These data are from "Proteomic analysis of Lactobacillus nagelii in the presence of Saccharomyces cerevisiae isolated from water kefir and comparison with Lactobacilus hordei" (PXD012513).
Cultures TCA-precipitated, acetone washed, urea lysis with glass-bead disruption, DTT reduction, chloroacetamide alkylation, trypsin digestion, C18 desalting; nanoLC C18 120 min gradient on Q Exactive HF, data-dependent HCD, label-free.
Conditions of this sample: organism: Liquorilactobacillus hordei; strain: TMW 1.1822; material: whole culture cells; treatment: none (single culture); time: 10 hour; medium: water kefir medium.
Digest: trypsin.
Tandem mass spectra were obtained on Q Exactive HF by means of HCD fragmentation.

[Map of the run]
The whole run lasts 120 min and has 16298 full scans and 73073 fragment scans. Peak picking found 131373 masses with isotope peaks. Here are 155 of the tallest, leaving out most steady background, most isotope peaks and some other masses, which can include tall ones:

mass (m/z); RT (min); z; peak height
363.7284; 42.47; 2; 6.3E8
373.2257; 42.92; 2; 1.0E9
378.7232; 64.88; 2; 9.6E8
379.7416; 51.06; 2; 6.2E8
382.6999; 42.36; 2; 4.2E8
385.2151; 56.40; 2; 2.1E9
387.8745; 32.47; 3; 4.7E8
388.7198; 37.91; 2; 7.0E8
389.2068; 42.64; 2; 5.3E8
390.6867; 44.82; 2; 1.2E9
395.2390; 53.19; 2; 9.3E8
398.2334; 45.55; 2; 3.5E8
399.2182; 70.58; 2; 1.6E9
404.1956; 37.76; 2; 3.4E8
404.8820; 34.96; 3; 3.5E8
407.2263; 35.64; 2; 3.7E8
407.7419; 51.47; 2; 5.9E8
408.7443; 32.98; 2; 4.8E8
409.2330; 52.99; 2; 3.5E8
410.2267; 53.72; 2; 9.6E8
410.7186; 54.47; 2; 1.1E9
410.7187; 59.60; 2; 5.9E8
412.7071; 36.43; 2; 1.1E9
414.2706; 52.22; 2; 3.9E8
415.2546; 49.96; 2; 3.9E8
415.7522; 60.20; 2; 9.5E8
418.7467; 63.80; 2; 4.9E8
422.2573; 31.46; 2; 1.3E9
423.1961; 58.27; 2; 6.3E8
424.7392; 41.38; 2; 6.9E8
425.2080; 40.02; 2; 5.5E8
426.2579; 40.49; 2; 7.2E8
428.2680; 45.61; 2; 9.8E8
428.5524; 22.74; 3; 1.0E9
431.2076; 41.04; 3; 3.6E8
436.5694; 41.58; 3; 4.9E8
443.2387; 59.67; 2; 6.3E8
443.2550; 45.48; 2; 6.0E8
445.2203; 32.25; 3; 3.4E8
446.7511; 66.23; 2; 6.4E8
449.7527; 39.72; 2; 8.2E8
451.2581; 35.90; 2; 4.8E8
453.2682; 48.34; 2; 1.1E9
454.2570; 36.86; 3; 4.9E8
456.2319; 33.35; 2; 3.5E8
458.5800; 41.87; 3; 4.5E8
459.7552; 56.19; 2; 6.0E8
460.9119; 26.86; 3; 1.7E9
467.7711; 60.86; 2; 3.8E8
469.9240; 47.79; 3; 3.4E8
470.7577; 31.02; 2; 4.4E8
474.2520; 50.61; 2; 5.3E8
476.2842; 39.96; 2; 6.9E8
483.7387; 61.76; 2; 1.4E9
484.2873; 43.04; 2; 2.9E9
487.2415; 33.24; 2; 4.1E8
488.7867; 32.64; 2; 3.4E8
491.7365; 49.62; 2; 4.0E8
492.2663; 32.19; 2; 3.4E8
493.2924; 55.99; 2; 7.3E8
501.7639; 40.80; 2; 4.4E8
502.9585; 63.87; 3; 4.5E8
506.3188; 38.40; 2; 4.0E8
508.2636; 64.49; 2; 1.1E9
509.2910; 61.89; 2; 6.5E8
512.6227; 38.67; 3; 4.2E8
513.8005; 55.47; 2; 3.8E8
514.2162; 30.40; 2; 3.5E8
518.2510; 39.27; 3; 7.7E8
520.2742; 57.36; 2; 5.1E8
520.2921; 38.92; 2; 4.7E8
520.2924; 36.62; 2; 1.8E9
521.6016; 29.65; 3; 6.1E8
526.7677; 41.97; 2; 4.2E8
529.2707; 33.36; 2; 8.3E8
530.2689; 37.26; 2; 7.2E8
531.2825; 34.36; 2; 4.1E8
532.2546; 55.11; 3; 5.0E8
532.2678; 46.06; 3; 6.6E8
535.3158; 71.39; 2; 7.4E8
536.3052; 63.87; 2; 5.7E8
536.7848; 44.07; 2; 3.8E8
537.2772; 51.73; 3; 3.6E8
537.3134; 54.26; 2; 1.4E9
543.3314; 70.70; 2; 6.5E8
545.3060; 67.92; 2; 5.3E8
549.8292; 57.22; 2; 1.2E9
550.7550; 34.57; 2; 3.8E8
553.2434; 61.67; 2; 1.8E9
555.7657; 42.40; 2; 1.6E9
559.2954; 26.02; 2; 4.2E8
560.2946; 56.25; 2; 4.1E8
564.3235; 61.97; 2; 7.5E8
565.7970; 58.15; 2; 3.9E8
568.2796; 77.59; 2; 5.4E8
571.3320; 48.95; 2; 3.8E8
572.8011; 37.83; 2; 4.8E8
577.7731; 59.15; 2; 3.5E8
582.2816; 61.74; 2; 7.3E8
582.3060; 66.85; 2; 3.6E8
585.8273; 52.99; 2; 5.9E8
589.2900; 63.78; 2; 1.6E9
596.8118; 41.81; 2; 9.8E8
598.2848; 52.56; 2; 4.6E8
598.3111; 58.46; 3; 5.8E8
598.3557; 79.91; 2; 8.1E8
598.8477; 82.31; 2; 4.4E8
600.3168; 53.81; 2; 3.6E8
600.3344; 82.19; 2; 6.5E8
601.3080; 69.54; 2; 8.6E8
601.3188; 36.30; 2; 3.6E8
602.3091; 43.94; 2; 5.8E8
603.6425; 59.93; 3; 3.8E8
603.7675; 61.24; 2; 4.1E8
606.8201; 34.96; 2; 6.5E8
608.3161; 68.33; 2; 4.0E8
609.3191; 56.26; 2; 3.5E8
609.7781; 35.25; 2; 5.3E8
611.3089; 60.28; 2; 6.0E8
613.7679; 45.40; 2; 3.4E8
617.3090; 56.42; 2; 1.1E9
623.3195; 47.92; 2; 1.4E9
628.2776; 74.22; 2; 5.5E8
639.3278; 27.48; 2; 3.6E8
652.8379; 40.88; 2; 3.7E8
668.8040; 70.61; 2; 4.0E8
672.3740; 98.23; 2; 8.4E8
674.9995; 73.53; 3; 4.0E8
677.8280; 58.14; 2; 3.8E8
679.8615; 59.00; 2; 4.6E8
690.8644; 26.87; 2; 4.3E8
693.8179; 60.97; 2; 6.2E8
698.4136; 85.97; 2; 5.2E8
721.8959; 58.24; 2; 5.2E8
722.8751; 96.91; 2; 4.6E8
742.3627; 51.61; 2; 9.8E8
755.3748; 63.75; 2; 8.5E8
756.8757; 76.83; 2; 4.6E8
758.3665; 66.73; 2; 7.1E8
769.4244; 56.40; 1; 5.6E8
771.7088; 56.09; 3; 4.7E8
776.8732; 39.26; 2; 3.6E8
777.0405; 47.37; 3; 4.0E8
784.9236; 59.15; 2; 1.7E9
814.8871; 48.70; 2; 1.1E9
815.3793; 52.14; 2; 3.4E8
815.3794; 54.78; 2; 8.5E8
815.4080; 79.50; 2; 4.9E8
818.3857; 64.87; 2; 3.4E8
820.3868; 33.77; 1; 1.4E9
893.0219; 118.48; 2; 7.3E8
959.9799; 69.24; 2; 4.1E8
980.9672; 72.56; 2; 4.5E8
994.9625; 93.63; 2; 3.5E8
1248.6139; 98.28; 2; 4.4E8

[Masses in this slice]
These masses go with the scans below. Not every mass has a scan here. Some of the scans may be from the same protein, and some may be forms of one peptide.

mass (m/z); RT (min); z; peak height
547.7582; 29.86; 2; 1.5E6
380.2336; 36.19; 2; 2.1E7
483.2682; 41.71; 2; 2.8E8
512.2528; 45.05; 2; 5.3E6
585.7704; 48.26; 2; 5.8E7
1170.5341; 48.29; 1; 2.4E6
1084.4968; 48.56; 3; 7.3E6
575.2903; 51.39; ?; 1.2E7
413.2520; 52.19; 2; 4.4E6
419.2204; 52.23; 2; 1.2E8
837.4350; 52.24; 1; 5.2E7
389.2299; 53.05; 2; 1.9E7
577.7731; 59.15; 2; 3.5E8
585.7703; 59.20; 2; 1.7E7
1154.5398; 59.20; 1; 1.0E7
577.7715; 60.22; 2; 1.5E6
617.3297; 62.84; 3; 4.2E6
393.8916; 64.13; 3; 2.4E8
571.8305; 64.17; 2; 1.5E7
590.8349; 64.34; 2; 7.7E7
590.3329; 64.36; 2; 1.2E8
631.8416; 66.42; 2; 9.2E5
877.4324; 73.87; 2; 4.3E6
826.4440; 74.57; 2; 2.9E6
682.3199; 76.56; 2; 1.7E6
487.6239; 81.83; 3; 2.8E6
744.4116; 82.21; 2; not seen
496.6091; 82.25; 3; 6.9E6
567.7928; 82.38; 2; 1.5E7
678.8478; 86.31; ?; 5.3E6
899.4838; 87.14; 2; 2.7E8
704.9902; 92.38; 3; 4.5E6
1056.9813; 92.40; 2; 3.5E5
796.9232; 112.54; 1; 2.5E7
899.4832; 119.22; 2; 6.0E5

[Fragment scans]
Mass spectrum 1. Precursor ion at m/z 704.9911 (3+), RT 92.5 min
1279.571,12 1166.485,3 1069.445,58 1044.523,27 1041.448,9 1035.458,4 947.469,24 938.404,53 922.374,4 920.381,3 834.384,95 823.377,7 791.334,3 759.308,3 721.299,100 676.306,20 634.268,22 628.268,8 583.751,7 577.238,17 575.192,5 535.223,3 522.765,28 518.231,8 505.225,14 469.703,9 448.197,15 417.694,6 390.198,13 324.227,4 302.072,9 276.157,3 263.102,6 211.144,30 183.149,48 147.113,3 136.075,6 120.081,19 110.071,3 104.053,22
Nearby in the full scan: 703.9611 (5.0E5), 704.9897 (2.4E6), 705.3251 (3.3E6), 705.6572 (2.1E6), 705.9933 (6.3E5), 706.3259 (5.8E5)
Peak annotations:
| m/z | ion |
|---|---|
| 104.053 | immonium M |
| 110.071 | immonium H |
| 120.081 | immonium F |
| 136.075 | immonium Y |
| 147.113 | y1 |
| 183.149 | internal-PI-CO |
| 211.144 | internal-PI |
| 263.102 | internal-FD |
| 276.157 | y2 |
| 324.227 | internal-PII |
| 390.198 | y3 |
| 417.694 | y7^2 |
| 448.197 | b3 |
| 469.703 | b7^2 |
| 505.225 | y4 |
| 522.765 | y9^2 |
| 535.223 | b8^2 |
| 577.238 | b4 |
| 583.751 | b9^2 |
| 634.268 | y5 |
| 676.306 | b5 |
| 721.299 | y6 |
| 823.377 | b6 |
| 834.384 | y7 |
| 938.404 | b7 |
| 947.469 | y8 |
| 1041.448 | a8 |
| 1044.523 | y9 |
| 1069.445 | b8 |
| 1166.485 | b9 |
| 1279.571 | b10 |
Best match: FYHEVFDMPIISEDNEK
Probability: 99%

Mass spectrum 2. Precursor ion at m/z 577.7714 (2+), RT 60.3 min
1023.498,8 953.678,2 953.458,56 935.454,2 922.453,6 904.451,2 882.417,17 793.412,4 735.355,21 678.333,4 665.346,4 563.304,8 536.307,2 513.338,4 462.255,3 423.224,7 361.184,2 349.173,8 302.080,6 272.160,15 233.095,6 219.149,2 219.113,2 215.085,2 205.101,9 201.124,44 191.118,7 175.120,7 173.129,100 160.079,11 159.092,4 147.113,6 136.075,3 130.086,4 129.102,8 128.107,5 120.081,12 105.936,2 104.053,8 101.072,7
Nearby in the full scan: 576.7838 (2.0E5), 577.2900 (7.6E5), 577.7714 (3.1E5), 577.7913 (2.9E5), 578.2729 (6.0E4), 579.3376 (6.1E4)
Peak annotations:
| m/z | ion |
|---|---|
| 101.072 | immonium Q |
| 104.053 | immonium M |
| 120.081 | immonium F |
| 129.102 | y1-H2O |
| 130.086 | y1-NH3 |
| 147.113 | y1 |
| 205.101 | a2 |
| 215.085 | b2-H2O |
| 233.095 | b2 |
| 423.224 | y3 |
| 536.307 | y4 |
| 665.346 | y5 |
| 793.412 | y6 |
| 904.451 | y7-H2O |
| 922.453 | y7 |
| 1023.498 | y8 |
Best match: MTEQEIFEK
Probability: 99%
Probably co-isolated: TVAFGDTLSDK (2+), giving b2 201.124, b3 272.160, y3 349.173, y4 462.255, y5 563.304, y6 678.333, y7 735.355, y8 882.417, y9 953.458

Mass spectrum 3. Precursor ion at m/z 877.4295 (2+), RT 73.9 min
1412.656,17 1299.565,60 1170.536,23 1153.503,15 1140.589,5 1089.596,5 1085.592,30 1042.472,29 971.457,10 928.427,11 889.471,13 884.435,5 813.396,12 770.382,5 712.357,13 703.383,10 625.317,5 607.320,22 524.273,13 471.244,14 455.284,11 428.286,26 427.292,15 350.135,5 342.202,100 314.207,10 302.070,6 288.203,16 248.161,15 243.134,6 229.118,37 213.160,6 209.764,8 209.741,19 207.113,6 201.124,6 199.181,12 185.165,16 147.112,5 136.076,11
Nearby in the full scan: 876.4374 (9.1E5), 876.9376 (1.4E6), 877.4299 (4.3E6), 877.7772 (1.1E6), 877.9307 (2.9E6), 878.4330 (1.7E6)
Peak annotations:
| m/z | ion |
|---|---|
| 147.112 | y1 |
| 201.124 | a2 |
| 229.118 | b2 |
| 243.134 | internal-IE |
| 248.161 | y2 |
| 314.207 | a3 |
| 342.202 | b3 |
| 427.292 | a4 |
| 455.284 | b4 |
| 471.244 | internal-DLIE |
| 524.273 | y4 |
| 607.320 | y5-H2O |
| 625.317 | y5 |
| 712.357 | y6 |
| 813.396 | y7 |
| 928.427 | y8 |
| 1042.472 | y9 |
| 1153.503 | y10-NH3 |
| 1170.536 | y10 |
| 1299.565 | y11 |
| 1412.656 | y12 |
Best match: IDLIEQNDTSTFETK
Probability: 99%

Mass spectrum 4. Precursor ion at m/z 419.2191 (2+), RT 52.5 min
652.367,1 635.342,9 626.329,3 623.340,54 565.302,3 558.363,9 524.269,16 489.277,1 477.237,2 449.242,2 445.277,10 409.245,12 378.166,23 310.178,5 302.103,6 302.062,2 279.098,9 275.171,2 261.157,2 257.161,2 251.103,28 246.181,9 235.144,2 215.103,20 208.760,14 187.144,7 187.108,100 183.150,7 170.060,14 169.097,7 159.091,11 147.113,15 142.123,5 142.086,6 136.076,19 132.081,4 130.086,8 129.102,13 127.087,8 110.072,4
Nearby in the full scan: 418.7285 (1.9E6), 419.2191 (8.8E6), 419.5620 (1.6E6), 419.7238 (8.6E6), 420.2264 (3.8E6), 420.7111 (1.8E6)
Peak annotations:
| m/z | ion |
|---|---|
| 129.102 | y1-H2O |
| 130.086 | y1-NH3 |
| 136.076 | immonium Y |
| 147.113 | y1 |
| 187.108 | a2 |
| 215.103 | b2 |
| 246.181 | y2 |
| 251.103 | internal-DY-CO |
| 279.098 | internal-DY |
| 378.166 | internal-VDY |
| 409.245 | y3 |
| 477.237 | internal-VVDY |
| 524.269 | y4 |
| 623.340 | y5 |
Best match: DVVDYVK
Probability: 99%

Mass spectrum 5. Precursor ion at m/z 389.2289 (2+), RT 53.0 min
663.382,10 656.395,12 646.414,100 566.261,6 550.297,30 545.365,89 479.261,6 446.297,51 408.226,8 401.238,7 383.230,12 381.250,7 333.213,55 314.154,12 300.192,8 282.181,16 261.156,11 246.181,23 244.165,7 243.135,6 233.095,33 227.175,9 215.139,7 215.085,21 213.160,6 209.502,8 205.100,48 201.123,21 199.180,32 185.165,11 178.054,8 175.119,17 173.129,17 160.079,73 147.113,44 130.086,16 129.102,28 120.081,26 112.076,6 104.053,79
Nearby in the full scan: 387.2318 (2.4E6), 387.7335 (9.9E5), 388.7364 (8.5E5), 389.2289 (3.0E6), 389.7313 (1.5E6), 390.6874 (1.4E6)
Peak annotations:
| m/z | ion |
|---|---|
| 104.053 | immonium M |
| 129.102 | y1-H2O |
| 130.086 | y1-NH3 |
| 147.113 | y1 |
| 173.129 | internal-TV-CO |
| 185.165 | internal-VI-CO |
| 201.123 | internal-TV |
| 205.100 | a2 |
| 213.160 | internal-VI |
| 215.085 | b2-H2O |
| 215.139 | y4-NH3^2 |
| 233.095 | b2 |
| 246.181 | y2 |
| 282.181 | internal-VIS-H2O |
| 300.192 | internal-VIS |
| 314.154 | b3-H2O |
| 333.213 | y3 |
| 401.238 | internal-TVIS |
| 446.297 | y4 |
| 545.365 | y5 |
| 646.414 | y6 |
Best match: MTVISVK
Probability: 99%

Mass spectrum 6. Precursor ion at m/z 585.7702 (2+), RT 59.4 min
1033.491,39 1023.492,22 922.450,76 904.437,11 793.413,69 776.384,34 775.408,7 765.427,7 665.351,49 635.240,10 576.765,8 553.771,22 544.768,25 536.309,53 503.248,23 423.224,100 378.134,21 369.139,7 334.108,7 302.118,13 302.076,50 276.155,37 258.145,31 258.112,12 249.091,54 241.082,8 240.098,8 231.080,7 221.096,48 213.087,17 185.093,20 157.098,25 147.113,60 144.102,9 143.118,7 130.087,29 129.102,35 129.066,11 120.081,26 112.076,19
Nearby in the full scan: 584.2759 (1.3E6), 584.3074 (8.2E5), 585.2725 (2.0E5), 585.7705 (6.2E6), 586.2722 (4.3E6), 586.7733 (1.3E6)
Relative to scan 2, this peptide measures about 16.00 Da heavier. Recurring here: scan 2's y1, y3, y4, y5, y6, y7 and y8. Shifted by that mass: scan 2's b2 to 249.091.
Peak annotations:
| m/z | ion |
|---|---|
| 120.081 | immonium F |
| 129.102 | y1-H2O |
| 130.087 | y1-NH3 |
| 147.113 | y1 |
| 185.093 | b2-CH4SO |
| 221.096 | a2 |
| 231.080 | b2-H2O |
| 249.091 | b2 |
| 258.145 | y2-H2O |
| 276.155 | y2 |
| 378.134 | b3 |
| 423.224 | y3 |
| 503.248 | y8-H2O^2 |
| 536.309 | y4 |
| 553.771 | parent-CH4SO^2 |
| 576.765 | parent-H2O^2 |
| 635.240 | b5 |
| 665.351 | y5 |
| 775.408 | y6-H2O |
| 776.384 | y6-NH3 |
| 793.413 | y6 |
| 904.437 | y7-H2O |
| 922.450 | y7 |
| 1023.492 | y8 |
Best match: M[+15.9949]TEQEIFEK
Probability: 99%

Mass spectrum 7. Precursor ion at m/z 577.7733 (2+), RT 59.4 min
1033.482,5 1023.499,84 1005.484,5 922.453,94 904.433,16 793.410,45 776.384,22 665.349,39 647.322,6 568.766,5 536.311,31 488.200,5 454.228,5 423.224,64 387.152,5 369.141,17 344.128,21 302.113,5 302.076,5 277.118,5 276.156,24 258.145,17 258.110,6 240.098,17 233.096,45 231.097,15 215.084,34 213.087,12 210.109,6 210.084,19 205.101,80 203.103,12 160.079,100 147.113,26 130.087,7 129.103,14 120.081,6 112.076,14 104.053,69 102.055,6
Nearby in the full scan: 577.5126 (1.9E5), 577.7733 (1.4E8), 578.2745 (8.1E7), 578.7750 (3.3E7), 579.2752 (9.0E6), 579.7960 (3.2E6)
Same precursor as scan 2. Recurring here: that scan's b2, y1, y3, y4, y5, y6, y7 and y8.
Peak annotations:
| m/z | ion |
|---|---|
| 102.055 | immonium E |
| 104.053 | immonium M |
| 120.081 | immonium F |
| 129.103 | y1-H2O |
| 130.087 | y1-NH3 |
| 147.113 | y1 |
| 203.103 | internal-TE-CO |
| 205.101 | a2 |
| 213.087 | internal-TE-H2O |
| 215.084 | b2-H2O |
| 231.097 | internal-TE |
| 233.096 | b2 |
| 240.098 | internal-EQ-H2O |
| 258.110 | internal-EQ |
| 258.145 | y2-H2O |
| 276.156 | y2 |
| 277.118 | internal-FE |
| 344.128 | b3-H2O |
| 369.141 | internal-EQE-H2O |
| 387.152 | internal-EQE |
| 423.224 | y3 |
| 488.200 | internal-TEQE |
| 536.311 | y4 |
| 568.766 | parent-H2O^2 |
| 665.349 | y5 |
| 776.384 | y6-NH3 |
| 793.410 | y6 |
| 922.453 | y7 |
| 1005.484 | y8-H2O |
| 1023.499 | y8 |
Best match: MTEQEIFEK
Probability: 99%

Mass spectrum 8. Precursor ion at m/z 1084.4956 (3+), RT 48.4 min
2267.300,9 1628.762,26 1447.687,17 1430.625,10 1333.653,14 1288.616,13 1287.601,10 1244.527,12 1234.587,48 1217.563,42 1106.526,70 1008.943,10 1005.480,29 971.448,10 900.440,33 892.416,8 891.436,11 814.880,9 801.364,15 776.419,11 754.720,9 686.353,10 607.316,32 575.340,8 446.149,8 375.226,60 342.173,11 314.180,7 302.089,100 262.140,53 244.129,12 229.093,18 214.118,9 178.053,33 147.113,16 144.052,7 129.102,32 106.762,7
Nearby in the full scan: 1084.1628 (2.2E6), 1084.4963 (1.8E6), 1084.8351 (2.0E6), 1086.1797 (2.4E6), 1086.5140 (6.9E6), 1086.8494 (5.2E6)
Peak annotations:
| m/z | ion |
|---|---|
| 129.102 | y1-H2O |
| 147.113 | y1 |
| 214.118 | internal-NV |
| 244.129 | y2-H2O |
| 262.140 | y2 |
| 342.173 | internal-NVQ |
| 375.226 | y3 |
| 575.340 | y5 |
| 686.353 | b7 |
| 776.419 | y7 |
| 801.364 | b8 |
| 891.436 | y8 |
| 900.440 | b9 |
| 1005.480 | y9 |
| 1106.526 | y10 |
| 1217.563 | y11-NH3 |
| 1234.587 | y11 |
| 1244.527 | b12 |
| 1333.653 | y12 |
| 1447.687 | y13 |
Best match: VKGDNATDVDNDNANTSANVQTNDNSSIIDK at M+2
Probability: 55%
Runners-up: VKGDNATDVDNDNAN[+0.9840]TSANVQTNDNSSIIDK at M+1 - 25%; VKGDNATDVDNDN[+0.9840]ANTSANVQTNDNSSIIDK at M+1 - 15%
Deamidation and a 13C precursor both add about 1 Da.

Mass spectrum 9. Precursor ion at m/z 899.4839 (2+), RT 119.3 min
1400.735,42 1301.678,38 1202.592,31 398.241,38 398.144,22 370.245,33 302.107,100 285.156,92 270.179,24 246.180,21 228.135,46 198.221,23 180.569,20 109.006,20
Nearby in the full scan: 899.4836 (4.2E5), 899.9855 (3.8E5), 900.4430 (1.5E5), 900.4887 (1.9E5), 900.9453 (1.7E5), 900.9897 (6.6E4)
Peak annotations:
| m/z | ion |
|---|---|
| 228.135 | b2 |
| 246.180 | y2 |
| 270.179 | internal-GIV |
| 285.156 | b3 |
| 370.245 | a4 |
| 398.241 | b4 |
| 1202.592 | y11 |
| 1301.678 | y12 |
| 1400.735 | y13 |
Best match: VQGIVVEQLDVDAADVK
Probability: 90%

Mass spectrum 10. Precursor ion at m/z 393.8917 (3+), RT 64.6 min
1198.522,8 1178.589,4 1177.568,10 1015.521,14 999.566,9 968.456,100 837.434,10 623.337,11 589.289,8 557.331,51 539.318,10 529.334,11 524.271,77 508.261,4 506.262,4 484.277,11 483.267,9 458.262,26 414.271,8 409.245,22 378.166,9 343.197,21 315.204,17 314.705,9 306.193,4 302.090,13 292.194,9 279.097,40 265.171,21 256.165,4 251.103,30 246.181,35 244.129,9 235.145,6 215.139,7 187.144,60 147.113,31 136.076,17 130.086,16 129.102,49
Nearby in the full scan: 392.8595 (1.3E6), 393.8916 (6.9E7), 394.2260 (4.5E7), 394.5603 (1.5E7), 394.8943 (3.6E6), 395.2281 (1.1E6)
Against scan 4, this peptide measures about 342.23 Da heavier. Recurring here: that scan's y1, y2, y3, y4 and y5. Moved by the same mass: that scan's b2 to 557.331 (b5 here).
Peak annotations:
| m/z | ion |
|---|---|
| 129.102 | y1-H2O |
| 130.086 | y1-NH3 |
| 136.076 | immonium Y |
| 147.113 | y1 |
| 187.144 | a2 |
| 215.139 | b2 |
| 244.129 | internal-KD |
| 246.181 | y2 |
| 251.103 | internal-DY-CO |
| 279.097 | internal-DY |
| 343.197 | internal-KDV |
| 378.166 | internal-VDY |
| 409.245 | y3 |
| 458.262 | b4 |
| 483.267 | y8^2 |
| 506.262 | y4-H2O |
| 524.271 | y4 |
| 529.334 | a5 |
| 539.318 | b5-H2O |
| 557.331 | b5 |
| 623.337 | y5 |
| 837.434 | y7 |
Best match: TIKDVVDYVK
Probability: 99%

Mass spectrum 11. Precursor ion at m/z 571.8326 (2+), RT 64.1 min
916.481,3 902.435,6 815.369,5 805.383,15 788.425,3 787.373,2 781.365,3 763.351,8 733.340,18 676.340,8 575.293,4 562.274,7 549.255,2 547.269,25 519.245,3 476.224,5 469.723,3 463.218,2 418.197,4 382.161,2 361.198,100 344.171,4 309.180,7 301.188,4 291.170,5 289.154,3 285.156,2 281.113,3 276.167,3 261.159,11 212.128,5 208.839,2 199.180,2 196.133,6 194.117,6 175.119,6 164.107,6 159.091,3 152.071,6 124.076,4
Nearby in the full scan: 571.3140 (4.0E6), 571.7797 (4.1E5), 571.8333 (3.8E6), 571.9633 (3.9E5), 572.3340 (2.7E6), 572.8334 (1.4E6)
Peak annotations:
| m/z | ion |
|---|---|
| 175.119 | y1 |
| 199.180 | a2 |
| 788.425 | y6 |
| 916.481 | y7 |
Best match: ILQEQVTRR
Probability: 35%

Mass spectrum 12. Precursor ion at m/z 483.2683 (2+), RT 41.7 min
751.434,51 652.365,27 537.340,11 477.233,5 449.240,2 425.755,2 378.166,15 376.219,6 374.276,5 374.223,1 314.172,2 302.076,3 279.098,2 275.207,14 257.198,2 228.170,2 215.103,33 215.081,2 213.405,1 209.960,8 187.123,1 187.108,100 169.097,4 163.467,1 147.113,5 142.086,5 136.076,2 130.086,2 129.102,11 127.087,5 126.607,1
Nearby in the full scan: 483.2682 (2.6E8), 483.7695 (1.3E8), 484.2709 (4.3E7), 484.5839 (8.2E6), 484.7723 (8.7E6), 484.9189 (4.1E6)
Against scan 4, the neutral mass is about 128.10 Da heavier. The peaks in common include that scan's b2 and y1. Moved by the same mass: that scan's y2 to 374.276 (y3 here), y3 to 537.340 (y4 here), y4 to 652.365 (y5 here), y5 to 751.434 (y6 here).
Peak annotations:
| m/z | ion |
|---|---|
| 129.102 | y1-H2O |
| 130.086 | y1-NH3 |
| 136.076 | immonium Y |
| 147.113 | y1 |
| 187.108 | a2 |
| 215.103 | b2 |
| 228.170 | internal-VK |
| 257.198 | y2-H2O |
| 275.207 | y2 |
| 279.098 | internal-DY |
| 314.172 | b3 |
| 374.276 | y3 |
| 376.219 | y6^2 |
| 378.166 | internal-VDY |
| 425.755 | y7^2 |
| 477.233 | internal-VVDY |
| 537.340 | y4 |
| 652.365 | y5 |
| 751.434 | y6 |
Best match: DVVDYVKK
Probability: 99%

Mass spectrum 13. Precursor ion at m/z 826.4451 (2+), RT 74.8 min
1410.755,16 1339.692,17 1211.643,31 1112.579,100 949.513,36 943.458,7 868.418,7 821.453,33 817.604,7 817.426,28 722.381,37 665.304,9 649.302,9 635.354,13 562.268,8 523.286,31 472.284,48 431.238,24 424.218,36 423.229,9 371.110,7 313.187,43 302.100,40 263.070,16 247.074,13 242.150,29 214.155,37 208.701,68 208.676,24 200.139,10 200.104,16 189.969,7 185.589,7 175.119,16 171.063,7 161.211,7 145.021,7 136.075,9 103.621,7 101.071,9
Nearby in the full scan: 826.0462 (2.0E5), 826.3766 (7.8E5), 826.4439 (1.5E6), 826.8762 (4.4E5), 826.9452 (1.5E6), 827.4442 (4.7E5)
Peak annotations:
| m/z | ion |
|---|---|
| 101.071 | a1 |
| 136.075 | immonium Y |
| 175.119 | y1 |
| 200.104 | internal-AQ |
| 214.155 | a2 |
| 242.150 | b2 |
| 313.187 | b3 |
| 423.229 | b4-H2O |
| 424.218 | b4-NH3 |
| 472.284 | y4 |
| 523.286 | b5-NH3 |
| 635.354 | y5 |
| 722.381 | y6 |
| 821.453 | y7 |
| 949.513 | y8 |
| 1112.579 | y9 |
| 1211.643 | y10 |
| 1339.692 | y11 |
| 1410.755 | y12 |
Best match: QLAQVYQVSYPTVR
Probability: 99%

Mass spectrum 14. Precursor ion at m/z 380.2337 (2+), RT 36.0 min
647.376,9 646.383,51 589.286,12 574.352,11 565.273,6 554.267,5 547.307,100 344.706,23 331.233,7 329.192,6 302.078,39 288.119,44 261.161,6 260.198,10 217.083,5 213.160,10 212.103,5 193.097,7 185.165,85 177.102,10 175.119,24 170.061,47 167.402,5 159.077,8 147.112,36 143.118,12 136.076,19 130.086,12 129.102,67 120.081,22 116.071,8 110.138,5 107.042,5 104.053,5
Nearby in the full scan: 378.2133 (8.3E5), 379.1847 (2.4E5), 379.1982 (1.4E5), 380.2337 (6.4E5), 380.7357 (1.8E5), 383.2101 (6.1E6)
Peak annotations:
| m/z | ion |
|---|---|
| 129.102 | y1-H2O |
| 130.086 | y1-NH3 |
| 147.112 | y1 |
| 185.165 | a2 |
| 213.160 | b2 |
| 217.083 | internal-SE |
| 260.198 | y2 |
| 288.119 | internal-SEA |
| 331.233 | y3 |
| 547.307 | y5 |
| 646.383 | y6 |
Best match: IVSEALK
Probability: 85%

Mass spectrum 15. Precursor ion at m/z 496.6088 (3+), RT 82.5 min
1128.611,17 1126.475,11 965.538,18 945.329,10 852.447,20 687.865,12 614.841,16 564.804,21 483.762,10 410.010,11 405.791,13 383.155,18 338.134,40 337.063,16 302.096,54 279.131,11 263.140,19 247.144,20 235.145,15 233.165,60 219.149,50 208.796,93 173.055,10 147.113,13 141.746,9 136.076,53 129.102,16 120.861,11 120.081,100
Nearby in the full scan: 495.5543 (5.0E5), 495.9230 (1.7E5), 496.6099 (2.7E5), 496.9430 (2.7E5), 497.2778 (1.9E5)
Peak annotations:
| m/z | ion |
|---|---|
| 120.081 | immonium F |
| 129.102 | y1-H2O |
| 136.076 | immonium Y |
| 147.113 | y1 |
| 219.149 | internal-FV-CO |
| 233.165 | a2 |
| 235.145 | internal-VY-CO |
| 247.144 | internal-FV |
| 263.140 | internal-VY |
| 564.804 | y9^2 |
| 687.865 | y11^2 |
| 852.447 | y7 |
| 965.538 | y8 |
| 1128.611 | y9 |
Best match: IFVYLDKDLAYK
Probability: 90%

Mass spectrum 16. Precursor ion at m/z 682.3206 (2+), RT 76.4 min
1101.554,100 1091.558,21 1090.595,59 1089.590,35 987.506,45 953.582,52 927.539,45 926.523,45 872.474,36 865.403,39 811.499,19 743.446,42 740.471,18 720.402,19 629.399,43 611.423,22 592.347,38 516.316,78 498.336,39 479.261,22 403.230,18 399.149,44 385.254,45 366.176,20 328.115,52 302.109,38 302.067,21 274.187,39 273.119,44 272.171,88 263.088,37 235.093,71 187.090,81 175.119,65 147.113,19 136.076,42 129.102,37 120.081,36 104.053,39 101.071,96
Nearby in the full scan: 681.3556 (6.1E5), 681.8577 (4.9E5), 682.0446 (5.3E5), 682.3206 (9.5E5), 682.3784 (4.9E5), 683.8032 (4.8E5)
Peak annotations: no ion series assigned
Best match: unassigned
A peptide near this m/z would explain some peaks: SGQYDAEIIIPR (2+), giving y1 175.119, y2 272.171, b3 273.119, y3 385.254, y4 498.336, y5 611.423, y6 740.471, y7 811.499, y9 1089.590

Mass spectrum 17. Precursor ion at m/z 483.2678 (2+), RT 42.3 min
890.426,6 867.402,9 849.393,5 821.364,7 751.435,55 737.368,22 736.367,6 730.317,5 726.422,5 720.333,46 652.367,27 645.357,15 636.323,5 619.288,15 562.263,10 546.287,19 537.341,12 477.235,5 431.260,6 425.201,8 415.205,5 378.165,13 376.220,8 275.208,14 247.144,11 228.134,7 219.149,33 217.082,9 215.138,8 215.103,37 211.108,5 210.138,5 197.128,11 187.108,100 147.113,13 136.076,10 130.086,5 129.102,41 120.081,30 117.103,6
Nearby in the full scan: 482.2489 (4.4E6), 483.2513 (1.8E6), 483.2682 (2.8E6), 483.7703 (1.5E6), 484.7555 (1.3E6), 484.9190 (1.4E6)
The same precursor as scan 12. The peaks in common include that scan's b2, y1, y2, y4, y5, y6 and y6^2.
Peak annotations:
| m/z | ion |
|---|---|
| 129.102 | y1-H2O |
| 130.086 | y1-NH3 |
| 136.076 | immonium Y |
| 147.113 | y1 |
| 187.108 | a2 |
| 215.103 | b2 |
| 275.208 | y2 |
| 376.220 | y6^2 |
| 378.165 | internal-VDY |
| 477.235 | internal-VVDY |
| 537.341 | y4 |
| 652.367 | y5 |
| 751.435 | y6 |
Best match: DVVDYVKK
Probability: 99%

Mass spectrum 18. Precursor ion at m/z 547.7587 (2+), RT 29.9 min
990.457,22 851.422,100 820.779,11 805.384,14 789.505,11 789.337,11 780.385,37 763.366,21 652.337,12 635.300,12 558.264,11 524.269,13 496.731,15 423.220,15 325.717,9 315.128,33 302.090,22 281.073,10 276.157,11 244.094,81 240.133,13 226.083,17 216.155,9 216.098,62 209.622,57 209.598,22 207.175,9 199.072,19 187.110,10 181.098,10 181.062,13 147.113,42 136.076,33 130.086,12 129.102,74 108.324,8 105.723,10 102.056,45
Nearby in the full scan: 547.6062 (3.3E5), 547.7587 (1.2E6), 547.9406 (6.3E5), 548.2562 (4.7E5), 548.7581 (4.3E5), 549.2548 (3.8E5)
Peak annotations:
| m/z | ion |
|---|---|
| 102.056 | immonium E |
| 129.102 | y1-H2O |
| 130.086 | y1-NH3 |
| 147.113 | y1 |
| 216.098 | a2 |
| 226.083 | b2-H2O |
| 244.094 | b2 |
| 276.157 | y2 |
| 315.128 | b3 |
| 423.220 | y3 |
| 524.269 | y4 |
| 635.300 | y5-NH3 |
| 652.337 | y5 |
| 763.366 | y6-NH3 |
| 780.385 | y6 |
| 851.422 | y7 |
Best match: NEAQQTFEK
Probability: 99%

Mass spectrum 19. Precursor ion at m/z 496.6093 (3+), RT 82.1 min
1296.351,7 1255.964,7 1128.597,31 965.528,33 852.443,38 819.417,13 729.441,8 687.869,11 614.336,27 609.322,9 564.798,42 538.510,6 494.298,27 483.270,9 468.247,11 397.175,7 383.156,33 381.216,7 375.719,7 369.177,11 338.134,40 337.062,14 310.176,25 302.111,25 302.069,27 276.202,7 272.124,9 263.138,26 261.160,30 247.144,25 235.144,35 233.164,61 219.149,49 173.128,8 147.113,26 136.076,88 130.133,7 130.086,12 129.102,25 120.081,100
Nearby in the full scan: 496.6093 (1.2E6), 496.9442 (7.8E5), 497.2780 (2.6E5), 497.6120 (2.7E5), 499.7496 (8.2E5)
The same precursor as scan 15 and at about the same time. Shared peaks include scan 15's y1, y7, y8, y9, y9^2 and y11^2.
Peak annotations:
| m/z | ion |
|---|---|
| 120.081 | immonium F |
| 129.102 | y1-H2O |
| 130.086 | y1-NH3 |
| 136.076 | immonium Y |
| 147.113 | y1 |
| 219.149 | internal-FV-CO |
| 233.164 | a2 |
| 235.144 | internal-VY-CO |
| 247.144 | internal-FV |
| 261.160 | b2 |
| 263.138 | internal-VY |
| 310.176 | y2 |
| 381.216 | y3 |
| 483.270 | y8^2 |
| 494.298 | y4 |
| 564.798 | y9^2 |
| 609.322 | y5 |
| 614.336 | y10^2 |
| 687.869 | y11^2 |
| 852.443 | y7 |
| 965.528 | y8 |
| 1128.597 | y9 |
Best match: IFVYLDKDLAYK
Probability: 99%

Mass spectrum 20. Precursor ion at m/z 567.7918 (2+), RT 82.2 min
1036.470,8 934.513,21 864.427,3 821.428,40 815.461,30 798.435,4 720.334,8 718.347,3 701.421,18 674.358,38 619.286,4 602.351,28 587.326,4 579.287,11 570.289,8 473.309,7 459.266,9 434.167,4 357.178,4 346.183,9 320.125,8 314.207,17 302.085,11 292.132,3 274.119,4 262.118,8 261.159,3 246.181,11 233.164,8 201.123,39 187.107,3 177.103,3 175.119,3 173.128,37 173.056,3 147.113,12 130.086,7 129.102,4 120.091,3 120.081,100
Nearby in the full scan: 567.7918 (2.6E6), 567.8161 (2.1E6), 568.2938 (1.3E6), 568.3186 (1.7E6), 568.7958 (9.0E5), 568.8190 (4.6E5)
Peak annotations:
| m/z | ion |
|---|---|
| 120.081 | immonium F |
| 129.102 | y1-H2O |
| 130.086 | y1-NH3 |
| 147.113 | y1 |
| 173.056 | b2 |
| 246.181 | y2 |
| 262.118 | internal-FN |
| 292.132 | a3 |
| 320.125 | b3 |
| 357.178 | internal-ENI |
| 434.167 | b4 |
| 473.309 | y4 |
| 602.351 | y5 |
| 701.421 | y6 |
| 798.435 | y7-NH3 |
| 815.461 | y7 |
Best match: DGFNVENIVK
Probability: 99%
Probably co-isolated: SLLFSQLGNR (2+), giving y1 175.119, b2 201.123, b3 314.207, y3 346.183, y4 459.266, y5 587.326, y6 674.358, y7 821.428, y8 934.513

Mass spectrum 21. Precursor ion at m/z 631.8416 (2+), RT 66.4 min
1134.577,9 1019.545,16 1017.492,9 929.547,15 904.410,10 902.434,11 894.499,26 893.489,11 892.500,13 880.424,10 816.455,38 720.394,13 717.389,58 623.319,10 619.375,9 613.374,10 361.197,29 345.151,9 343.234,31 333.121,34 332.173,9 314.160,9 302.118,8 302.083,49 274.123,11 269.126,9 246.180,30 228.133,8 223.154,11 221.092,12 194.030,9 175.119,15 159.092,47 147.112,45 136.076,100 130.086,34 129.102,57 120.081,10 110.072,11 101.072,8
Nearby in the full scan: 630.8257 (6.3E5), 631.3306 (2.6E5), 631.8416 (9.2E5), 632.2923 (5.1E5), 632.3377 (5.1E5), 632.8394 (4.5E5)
Peak annotations:
| m/z | ion |
|---|---|
| 120.081 | immonium F |
| 129.102 | y1-H2O |
| 130.086 | y1-NH3 |
| 147.112 | y1 |
| 246.180 | y2 |
| 623.319 | parent-NH3^2 |
| 904.410 | b8 |
| 1017.492 | b9 |
| 1019.545 | y9 |
| 1134.577 | y10 |
Best match: KDGFNVENIVK
Probability: 90%

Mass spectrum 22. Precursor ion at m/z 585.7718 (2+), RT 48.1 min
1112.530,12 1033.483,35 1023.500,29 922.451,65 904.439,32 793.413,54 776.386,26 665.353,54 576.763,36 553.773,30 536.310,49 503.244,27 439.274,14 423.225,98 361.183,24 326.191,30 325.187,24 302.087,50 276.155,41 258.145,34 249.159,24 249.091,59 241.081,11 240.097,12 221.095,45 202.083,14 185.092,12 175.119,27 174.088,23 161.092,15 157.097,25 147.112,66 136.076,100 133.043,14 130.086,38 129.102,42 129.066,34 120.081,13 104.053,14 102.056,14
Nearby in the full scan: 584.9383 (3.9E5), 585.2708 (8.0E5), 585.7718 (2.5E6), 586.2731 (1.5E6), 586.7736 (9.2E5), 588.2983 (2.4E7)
The same precursor as scan 6, but 11 min earlier. The peaks in common include scan 6's y1, y2, y3, y4, y5, y6, y7 and y8.
Peak annotations:
| m/z | ion |
|---|---|
| 102.056 | immonium E |
| 104.053 | immonium M |
| 120.081 | immonium F |
| 129.102 | y1-H2O |
| 130.086 | y1-NH3 |
| 147.112 | y1 |
| 185.092 | b2-CH4SO |
| 221.095 | a2 |
| 249.091 | b2 |
| 258.145 | y2-H2O |
| 276.155 | y2 |
| 423.225 | y3 |
| 503.244 | y8-H2O^2 |
| 536.310 | y4 |
| 553.773 | parent-CH4SO^2 |
| 576.763 | parent-H2O^2 |
| 665.353 | y5 |
| 776.386 | y6-NH3 |
| 793.413 | y6 |
| 904.439 | y7-H2O |
| 922.451 | y7 |
| 1023.500 | y8 |
Best match: M[+15.9949]TEQEIFEK
Probability: 99%

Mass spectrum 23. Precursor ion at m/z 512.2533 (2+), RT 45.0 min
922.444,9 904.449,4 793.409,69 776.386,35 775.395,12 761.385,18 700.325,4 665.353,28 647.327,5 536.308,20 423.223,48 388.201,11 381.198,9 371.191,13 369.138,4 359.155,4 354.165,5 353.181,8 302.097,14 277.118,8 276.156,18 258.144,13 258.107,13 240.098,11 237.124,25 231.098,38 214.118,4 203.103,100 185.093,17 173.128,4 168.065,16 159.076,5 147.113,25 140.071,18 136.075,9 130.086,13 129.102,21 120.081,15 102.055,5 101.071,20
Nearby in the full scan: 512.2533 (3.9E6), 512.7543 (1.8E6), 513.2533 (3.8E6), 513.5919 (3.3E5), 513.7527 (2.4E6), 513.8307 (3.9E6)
Against scan 2, the neutral mass is about 131.04 Da lighter. Shared peaks include that scan's y1, y3, y4, y5, y6 and y7.
Peak annotations:
| m/z | ion |
|---|---|
| 101.071 | immonium Q |
| 102.055 | immonium E |
| 120.081 | immonium F |
| 129.102 | y1-H2O |
| 130.086 | y1-NH3 |
| 147.113 | y1 |
| 203.103 | a2 |
| 231.098 | b2 |
| 240.098 | internal-EQ-H2O |
| 258.107 | internal-EQ |
| 258.144 | y2-H2O |
| 276.156 | y2 |
| 277.118 | internal-FE |
| 353.181 | internal-QEI-H2O |
| 359.155 | b3 |
| 371.191 | internal-QEI |
| 388.201 | y6-H2O^2 |
| 423.223 | y3 |
| 536.308 | y4 |
| 665.353 | y5 |
| 775.395 | y6-H2O |
| 776.386 | y6-NH3 |
| 793.409 | y6 |
| 904.449 | y7-H2O |
| 922.444 | y7 |
Best match: TEQEIFEK
Probability: 99%

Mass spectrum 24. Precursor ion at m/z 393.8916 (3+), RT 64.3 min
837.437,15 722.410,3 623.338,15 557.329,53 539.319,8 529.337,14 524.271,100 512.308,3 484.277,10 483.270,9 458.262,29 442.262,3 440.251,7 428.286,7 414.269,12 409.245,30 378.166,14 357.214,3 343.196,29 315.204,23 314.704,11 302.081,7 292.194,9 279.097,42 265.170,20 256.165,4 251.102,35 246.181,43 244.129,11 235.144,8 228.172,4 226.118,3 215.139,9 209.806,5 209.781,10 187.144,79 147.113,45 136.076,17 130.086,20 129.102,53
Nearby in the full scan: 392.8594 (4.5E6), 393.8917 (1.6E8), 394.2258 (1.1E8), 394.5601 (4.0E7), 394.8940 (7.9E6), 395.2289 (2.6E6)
Same precursor as scan 10 and at about the same time. Recurring here: scan 10's b5, y1, y2, y3, y4, y5, y7 and y8^2.
Peak annotations:
| m/z | ion |
|---|---|
| 129.102 | y1-H2O |
| 130.086 | y1-NH3 |
| 136.076 | immonium Y |
| 147.113 | y1 |
| 187.144 | a2 |
| 215.139 | b2 |
| 228.172 | y2-H2O |
| 244.129 | internal-KD |
| 246.181 | y2 |
| 251.102 | internal-DY-CO |
| 279.097 | internal-DY |
| 343.196 | internal-KDV |
| 357.214 | internal-IKD |
| 378.166 | internal-VDY |
| 409.245 | y3 |
| 440.251 | b4-H2O |
| 458.262 | b4 |
| 483.270 | y8^2 |
| 524.271 | y4 |
| 529.337 | a5 |
| 539.319 | b5-H2O |
| 557.329 | b5 |
| 623.338 | y5 |
| 722.410 | y6 |
| 837.437 | y7 |
Best match: TIKDVVDYVK
Probability: 99%

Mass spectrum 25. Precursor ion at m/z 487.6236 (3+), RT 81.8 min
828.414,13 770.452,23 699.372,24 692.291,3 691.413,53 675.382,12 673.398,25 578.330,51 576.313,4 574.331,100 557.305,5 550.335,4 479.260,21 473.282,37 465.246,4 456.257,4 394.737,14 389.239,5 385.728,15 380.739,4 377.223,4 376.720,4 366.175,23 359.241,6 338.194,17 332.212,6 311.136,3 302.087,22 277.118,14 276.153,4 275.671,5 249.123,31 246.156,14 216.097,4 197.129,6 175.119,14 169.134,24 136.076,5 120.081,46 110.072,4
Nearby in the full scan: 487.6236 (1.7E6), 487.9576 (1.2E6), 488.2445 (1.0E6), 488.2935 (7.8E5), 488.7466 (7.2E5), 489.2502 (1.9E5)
Peak annotations:
| m/z | ion |
|---|---|
| 110.072 | immonium H |
| 169.134 | internal-PV-CO |
| 175.119 | y1 |
| 197.129 | internal-PV |
| 216.097 | internal-TN |
| 246.156 | y2 |
| 359.241 | y3 |
| 366.175 | b3 |
| 376.720 | y7-H2O^2 |
| 385.728 | y7^2 |
| 394.737 | b7^2 |
| 456.257 | y4-NH3 |
| 465.246 | internal-DHLV |
| 473.282 | y4 |
| 479.260 | b4 |
| 550.335 | a5 |
| 557.305 | y5-NH3 |
| 574.331 | y5 |
| 578.330 | b5 |
| 673.398 | y6 |
| 691.413 | b6 |
| 770.452 | y7 |
Best match: IDHLVLPVTNIAR
Probability: 99%

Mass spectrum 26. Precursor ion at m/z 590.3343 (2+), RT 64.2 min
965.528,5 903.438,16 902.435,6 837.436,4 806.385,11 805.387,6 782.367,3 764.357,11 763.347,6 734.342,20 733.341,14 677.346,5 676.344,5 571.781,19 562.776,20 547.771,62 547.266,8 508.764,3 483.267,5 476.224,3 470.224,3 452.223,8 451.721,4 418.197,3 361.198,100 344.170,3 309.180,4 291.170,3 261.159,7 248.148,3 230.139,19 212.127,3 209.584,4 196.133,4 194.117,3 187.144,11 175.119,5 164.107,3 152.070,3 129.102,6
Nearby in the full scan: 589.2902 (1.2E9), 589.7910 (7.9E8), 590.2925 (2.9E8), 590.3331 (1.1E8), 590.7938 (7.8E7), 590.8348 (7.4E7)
Peak annotations:
| m/z | ion |
|---|---|
| 129.102 | y1-H2O |
| 187.144 | a2 |
| 483.267 | y8^2 |
| 508.764 | b9-NH3^2 |
| 837.436 | y7 |
| 965.528 | y8 |
Best match: TIKDVVDYVK
Probability: 60%

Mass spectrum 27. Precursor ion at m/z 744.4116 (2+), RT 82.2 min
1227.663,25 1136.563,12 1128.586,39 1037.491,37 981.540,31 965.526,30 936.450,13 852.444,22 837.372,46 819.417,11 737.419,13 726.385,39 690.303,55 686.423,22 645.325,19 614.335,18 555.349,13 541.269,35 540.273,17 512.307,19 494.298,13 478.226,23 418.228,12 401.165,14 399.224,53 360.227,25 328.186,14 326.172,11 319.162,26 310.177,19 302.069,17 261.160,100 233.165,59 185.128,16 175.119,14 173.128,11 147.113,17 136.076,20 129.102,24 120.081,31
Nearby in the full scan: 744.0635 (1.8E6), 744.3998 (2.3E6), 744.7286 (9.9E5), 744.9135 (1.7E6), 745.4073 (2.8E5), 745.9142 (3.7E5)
Same neutral mass as scan 19, in a different charge state and at about the same time. Recurring here: scan 19's b2, y1, y2, y4, y7, y8, y9 and y10^2.
Peak annotations:
| m/z | ion |
|---|---|
| 120.081 | immonium F |
| 129.102 | y1-H2O |
| 136.076 | immonium Y |
| 147.113 | y1 |
| 233.165 | a2 |
| 261.160 | b2 |
| 310.177 | y2 |
| 360.227 | b3 |
| 494.298 | y4 |
| 614.335 | y10^2 |
| 737.419 | y6 |
| 852.444 | y7 |
| 965.526 | y8 |
| 1128.586 | y9 |
| 1227.663 | y10 |
Best match: IFVYLDKDLAYK
Probability: 99%
Probably co-isolated: LAEKLPAGSNIVTVFPDSSER (3+), giving y1 175.119, b2 185.128, y4 478.226, b5 555.349, y6 690.303, y7 837.372, b10 981.540, y9 1037.491, y10 1136.563

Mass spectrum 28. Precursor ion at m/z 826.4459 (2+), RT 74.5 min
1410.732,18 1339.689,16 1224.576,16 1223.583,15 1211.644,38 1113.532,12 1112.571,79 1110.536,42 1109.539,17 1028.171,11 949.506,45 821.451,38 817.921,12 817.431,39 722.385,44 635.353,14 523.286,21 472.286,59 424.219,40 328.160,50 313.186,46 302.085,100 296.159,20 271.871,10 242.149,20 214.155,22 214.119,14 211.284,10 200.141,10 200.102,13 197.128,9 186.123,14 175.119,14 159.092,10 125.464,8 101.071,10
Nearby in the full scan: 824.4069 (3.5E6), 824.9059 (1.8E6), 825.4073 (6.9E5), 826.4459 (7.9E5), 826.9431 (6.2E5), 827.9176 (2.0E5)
The same precursor as scan 13 and at about the same time. The peaks in common include that scan's y5, y6, y7, y8, y9, y10, y11 and y12.
Peak annotations:
| m/z | ion |
|---|---|
| 101.071 | a1 |
| 175.119 | y1 |
| 200.102 | internal-AQ |
| 214.155 | a2 |
| 242.149 | b2 |
| 296.159 | b3-NH3 |
| 313.186 | b3 |
| 424.219 | b4-NH3 |
| 472.286 | y4 |
| 523.286 | b5-NH3 |
| 635.353 | y5 |
| 722.385 | y6 |
| 817.431 | parent-H2O^2 |
| 817.921 | parent-NH3^2 |
| 821.451 | y7 |
| 949.506 | y8 |
| 1112.571 | y9 |
| 1211.644 | y10 |
| 1339.689 | y11 |
| 1410.732 | y12 |
Best match: QLAQVYQVSYPTVR
Probability: 99%

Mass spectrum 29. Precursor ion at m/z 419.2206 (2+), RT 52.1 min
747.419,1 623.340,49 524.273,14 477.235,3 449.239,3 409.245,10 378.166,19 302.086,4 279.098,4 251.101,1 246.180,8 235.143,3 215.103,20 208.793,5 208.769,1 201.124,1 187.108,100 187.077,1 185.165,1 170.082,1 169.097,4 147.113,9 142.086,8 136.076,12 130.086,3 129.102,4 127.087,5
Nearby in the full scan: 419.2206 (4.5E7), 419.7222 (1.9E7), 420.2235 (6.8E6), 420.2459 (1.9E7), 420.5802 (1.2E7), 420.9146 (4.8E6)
Same precursor as scan 4 and at about the same time. The peaks in common include scan 4's b2, y1, y2, y3, y4 and y5.
Peak annotations:
| m/z | ion |
|---|---|
| 129.102 | y1-H2O |
| 130.086 | y1-NH3 |
| 136.076 | immonium Y |
| 147.113 | y1 |
| 187.108 | a2 |
| 215.103 | b2 |
| 246.180 | y2 |
| 251.101 | internal-DY-CO |
| 279.098 | internal-DY |
| 378.166 | internal-VDY |
| 409.245 | y3 |
| 477.235 | internal-VVDY |
| 524.273 | y4 |
| 623.340 | y5 |
Best match: DVVDYVK
Probability: 99%

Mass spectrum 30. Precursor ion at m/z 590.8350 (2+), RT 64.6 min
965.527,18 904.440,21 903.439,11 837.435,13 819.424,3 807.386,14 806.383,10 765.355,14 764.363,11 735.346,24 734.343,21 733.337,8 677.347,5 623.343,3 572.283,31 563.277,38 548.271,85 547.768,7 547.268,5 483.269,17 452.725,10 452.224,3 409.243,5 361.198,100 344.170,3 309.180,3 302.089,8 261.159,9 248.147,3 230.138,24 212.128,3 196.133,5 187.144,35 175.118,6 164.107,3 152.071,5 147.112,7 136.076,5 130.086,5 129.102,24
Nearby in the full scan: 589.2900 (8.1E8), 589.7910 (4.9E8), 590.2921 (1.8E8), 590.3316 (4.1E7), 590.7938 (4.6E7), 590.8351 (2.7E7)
Peak annotations:
| m/z | ion |
|---|---|
| 129.102 | y1-H2O |
| 130.086 | y1-NH3 |
| 136.076 | immonium Y |
| 147.112 | y1 |
| 187.144 | a2 |
| 409.243 | y3 |
| 483.269 | y8^2 |
| 623.343 | y5 |
| 819.424 | y7-H2O |
| 837.435 | y7 |
| 965.527 | y8 |
Best match: TIKDVVDYVK at M+1
Probability: 90%

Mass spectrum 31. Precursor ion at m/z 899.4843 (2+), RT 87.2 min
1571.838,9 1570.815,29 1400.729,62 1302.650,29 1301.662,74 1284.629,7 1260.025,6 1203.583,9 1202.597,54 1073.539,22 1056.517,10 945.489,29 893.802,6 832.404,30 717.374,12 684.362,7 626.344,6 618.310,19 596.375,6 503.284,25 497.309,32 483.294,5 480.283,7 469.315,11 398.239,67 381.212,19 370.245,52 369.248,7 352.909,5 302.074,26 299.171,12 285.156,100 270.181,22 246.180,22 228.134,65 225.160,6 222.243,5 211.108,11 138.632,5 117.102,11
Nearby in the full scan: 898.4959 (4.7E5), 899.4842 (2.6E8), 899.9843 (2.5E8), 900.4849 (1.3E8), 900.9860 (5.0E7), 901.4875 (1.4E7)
The same precursor as scan 9, but 32 min earlier. The peaks in common include scan 9's b2, b3, b4, y2, y11, y12 and y13.
Peak annotations:
| m/z | ion |
|---|---|
| 211.108 | b2-NH3 |
| 228.134 | b2 |
| 246.180 | y2 |
| 270.181 | internal-GIV |
| 285.156 | b3 |
| 299.171 | internal-QGI |
| 369.248 | internal-GIVV |
| 370.245 | a4 |
| 381.212 | b4-NH3 |
| 398.239 | b4 |
| 469.315 | a5 |
| 480.283 | b5-NH3 |
| 497.309 | b5 |
| 503.284 | y5 |
| 596.375 | b6 |
| 618.310 | y6 |
| 717.374 | y7 |
| 832.404 | y8 |
| 945.489 | y9 |
| 1056.517 | y10-NH3 |
| 1073.539 | y10 |
| 1202.597 | y11 |
| 1284.629 | y12-NH3 |
| 1301.662 | y12 |
| 1400.729 | y13 |
| 1570.815 | y15 |
Best match: VQGIVVEQLDVDAADVK
Probability: 99%

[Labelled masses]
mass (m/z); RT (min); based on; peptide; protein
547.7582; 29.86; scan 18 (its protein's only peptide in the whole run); NEAQQTFEK; Transcriptional regulator (A0A3Q8C8S5) (rests on one peptide)
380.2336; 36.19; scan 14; IVSEALK; Uncharacterized protein (A0A3Q8CYK2)
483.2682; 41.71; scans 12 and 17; DVVDYVKK; acpP
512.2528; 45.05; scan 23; TEQEIFEK; acpP
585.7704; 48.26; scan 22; M[+15.9949]TEQEIFEK; acpP
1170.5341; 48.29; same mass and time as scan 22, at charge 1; M[+15.9949]TEQEIFEK; acpP
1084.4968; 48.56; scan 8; VKGDNATDVDNDNANTSANVQTNDNSSIIDK at M+2 (uncertain); Uncharacterized protein (A0A3Q8CYK2)
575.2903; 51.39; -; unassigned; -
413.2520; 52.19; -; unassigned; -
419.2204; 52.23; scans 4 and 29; DVVDYVK; acpP
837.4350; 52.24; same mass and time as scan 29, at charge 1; DVVDYVK; acpP
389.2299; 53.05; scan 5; MTVISVK; VOC family virulence protein (A0A3Q8CAW9)
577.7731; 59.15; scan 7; MTEQEIFEK; acpP
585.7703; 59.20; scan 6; M[+15.9949]TEQEIFEK; acpP
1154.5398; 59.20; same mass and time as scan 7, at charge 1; MTEQEIFEK; acpP
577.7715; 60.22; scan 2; MTEQEIFEK; acpP
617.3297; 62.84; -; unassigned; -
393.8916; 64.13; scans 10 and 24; TIKDVVDYVK; acpP
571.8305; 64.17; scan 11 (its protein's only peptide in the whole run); ILQEQVTRR (only a guess); GDB1, if the peptide is right (rests on one peptide)
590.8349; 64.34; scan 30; TIKDVVDYVK at M+1; acpP
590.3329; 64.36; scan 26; TIKDVVDYVK (uncertain); acpP, if the peptide is right
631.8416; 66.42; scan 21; KDGFNVENIVK; Uncharacterized protein (A0A3Q8CYK2)
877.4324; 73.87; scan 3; IDLIEQNDTSTFETK; DUF2089 domain-containing protein (A0A3S6QRN0)
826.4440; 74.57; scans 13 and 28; QLAQVYQVSYPTVR; DUF2089 domain-containing protein (A0A3S6QRN0)
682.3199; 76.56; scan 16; unassigned; -
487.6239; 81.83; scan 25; IDHLVLPVTNIAR; VOC family virulence protein (A0A3Q8CAW9)
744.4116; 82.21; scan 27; IFVYLDKDLAYK; Uncharacterized protein (A0A3Q8CYK2)
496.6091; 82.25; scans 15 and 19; IFVYLDKDLAYK; Uncharacterized protein (A0A3Q8CYK2)
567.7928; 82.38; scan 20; DGFNVENIVK; Uncharacterized protein (A0A3Q8CYK2)
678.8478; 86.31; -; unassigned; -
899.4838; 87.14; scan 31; VQGIVVEQLDVDAADVK; acpP
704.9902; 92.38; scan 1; FYHEVFDMPIISEDNEK; VOC family virulence protein (A0A3Q8CAW9)
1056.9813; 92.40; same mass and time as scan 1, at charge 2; FYHEVFDMPIISEDNEK; VOC family virulence protein (A0A3Q8CAW9)
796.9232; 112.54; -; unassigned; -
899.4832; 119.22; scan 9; VQGIVVEQLDVDAADVK; acpP

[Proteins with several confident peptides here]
- Scans 1, 5 and 25: 3 peptides of VOC family virulence protein (BSQ49_00990, A0A3Q8CAW9, Liquorilactobacillus hordei). These scans cover residues 6-18, 22-38 and 100-106 of its 120 residues.
- Scans 2, 4, 6, 7, 9, 10, 12, 17, 22, 23, 24, 29, 30 and 31: 6 peptides of Acyl carrier protein (acpP, A0A3Q8CCP9, Liquorilactobacillus hordei). These scans cover residues 1-26 and 65-75 of its 80 residues. Scan 26 may belong here too.
- Scans 3, 13 and 28: 2 peptides of DUF2089 domain-containing protein (BSQ49_11480, A0A3S6QRN0, Liquorilactobacillus hordei). These scans cover residues 27-40 and 50-64 of its 92 residues.
- Scans 8, 14, 15, 19, 20, 21 and 27: 5 peptides of Uncharacterized protein (BSQ49_12705, A0A3Q8CYK2, Liquorilactobacillus hordei). These scans cover residues 7-48, 59-70 and 88-94 of its 102 residues.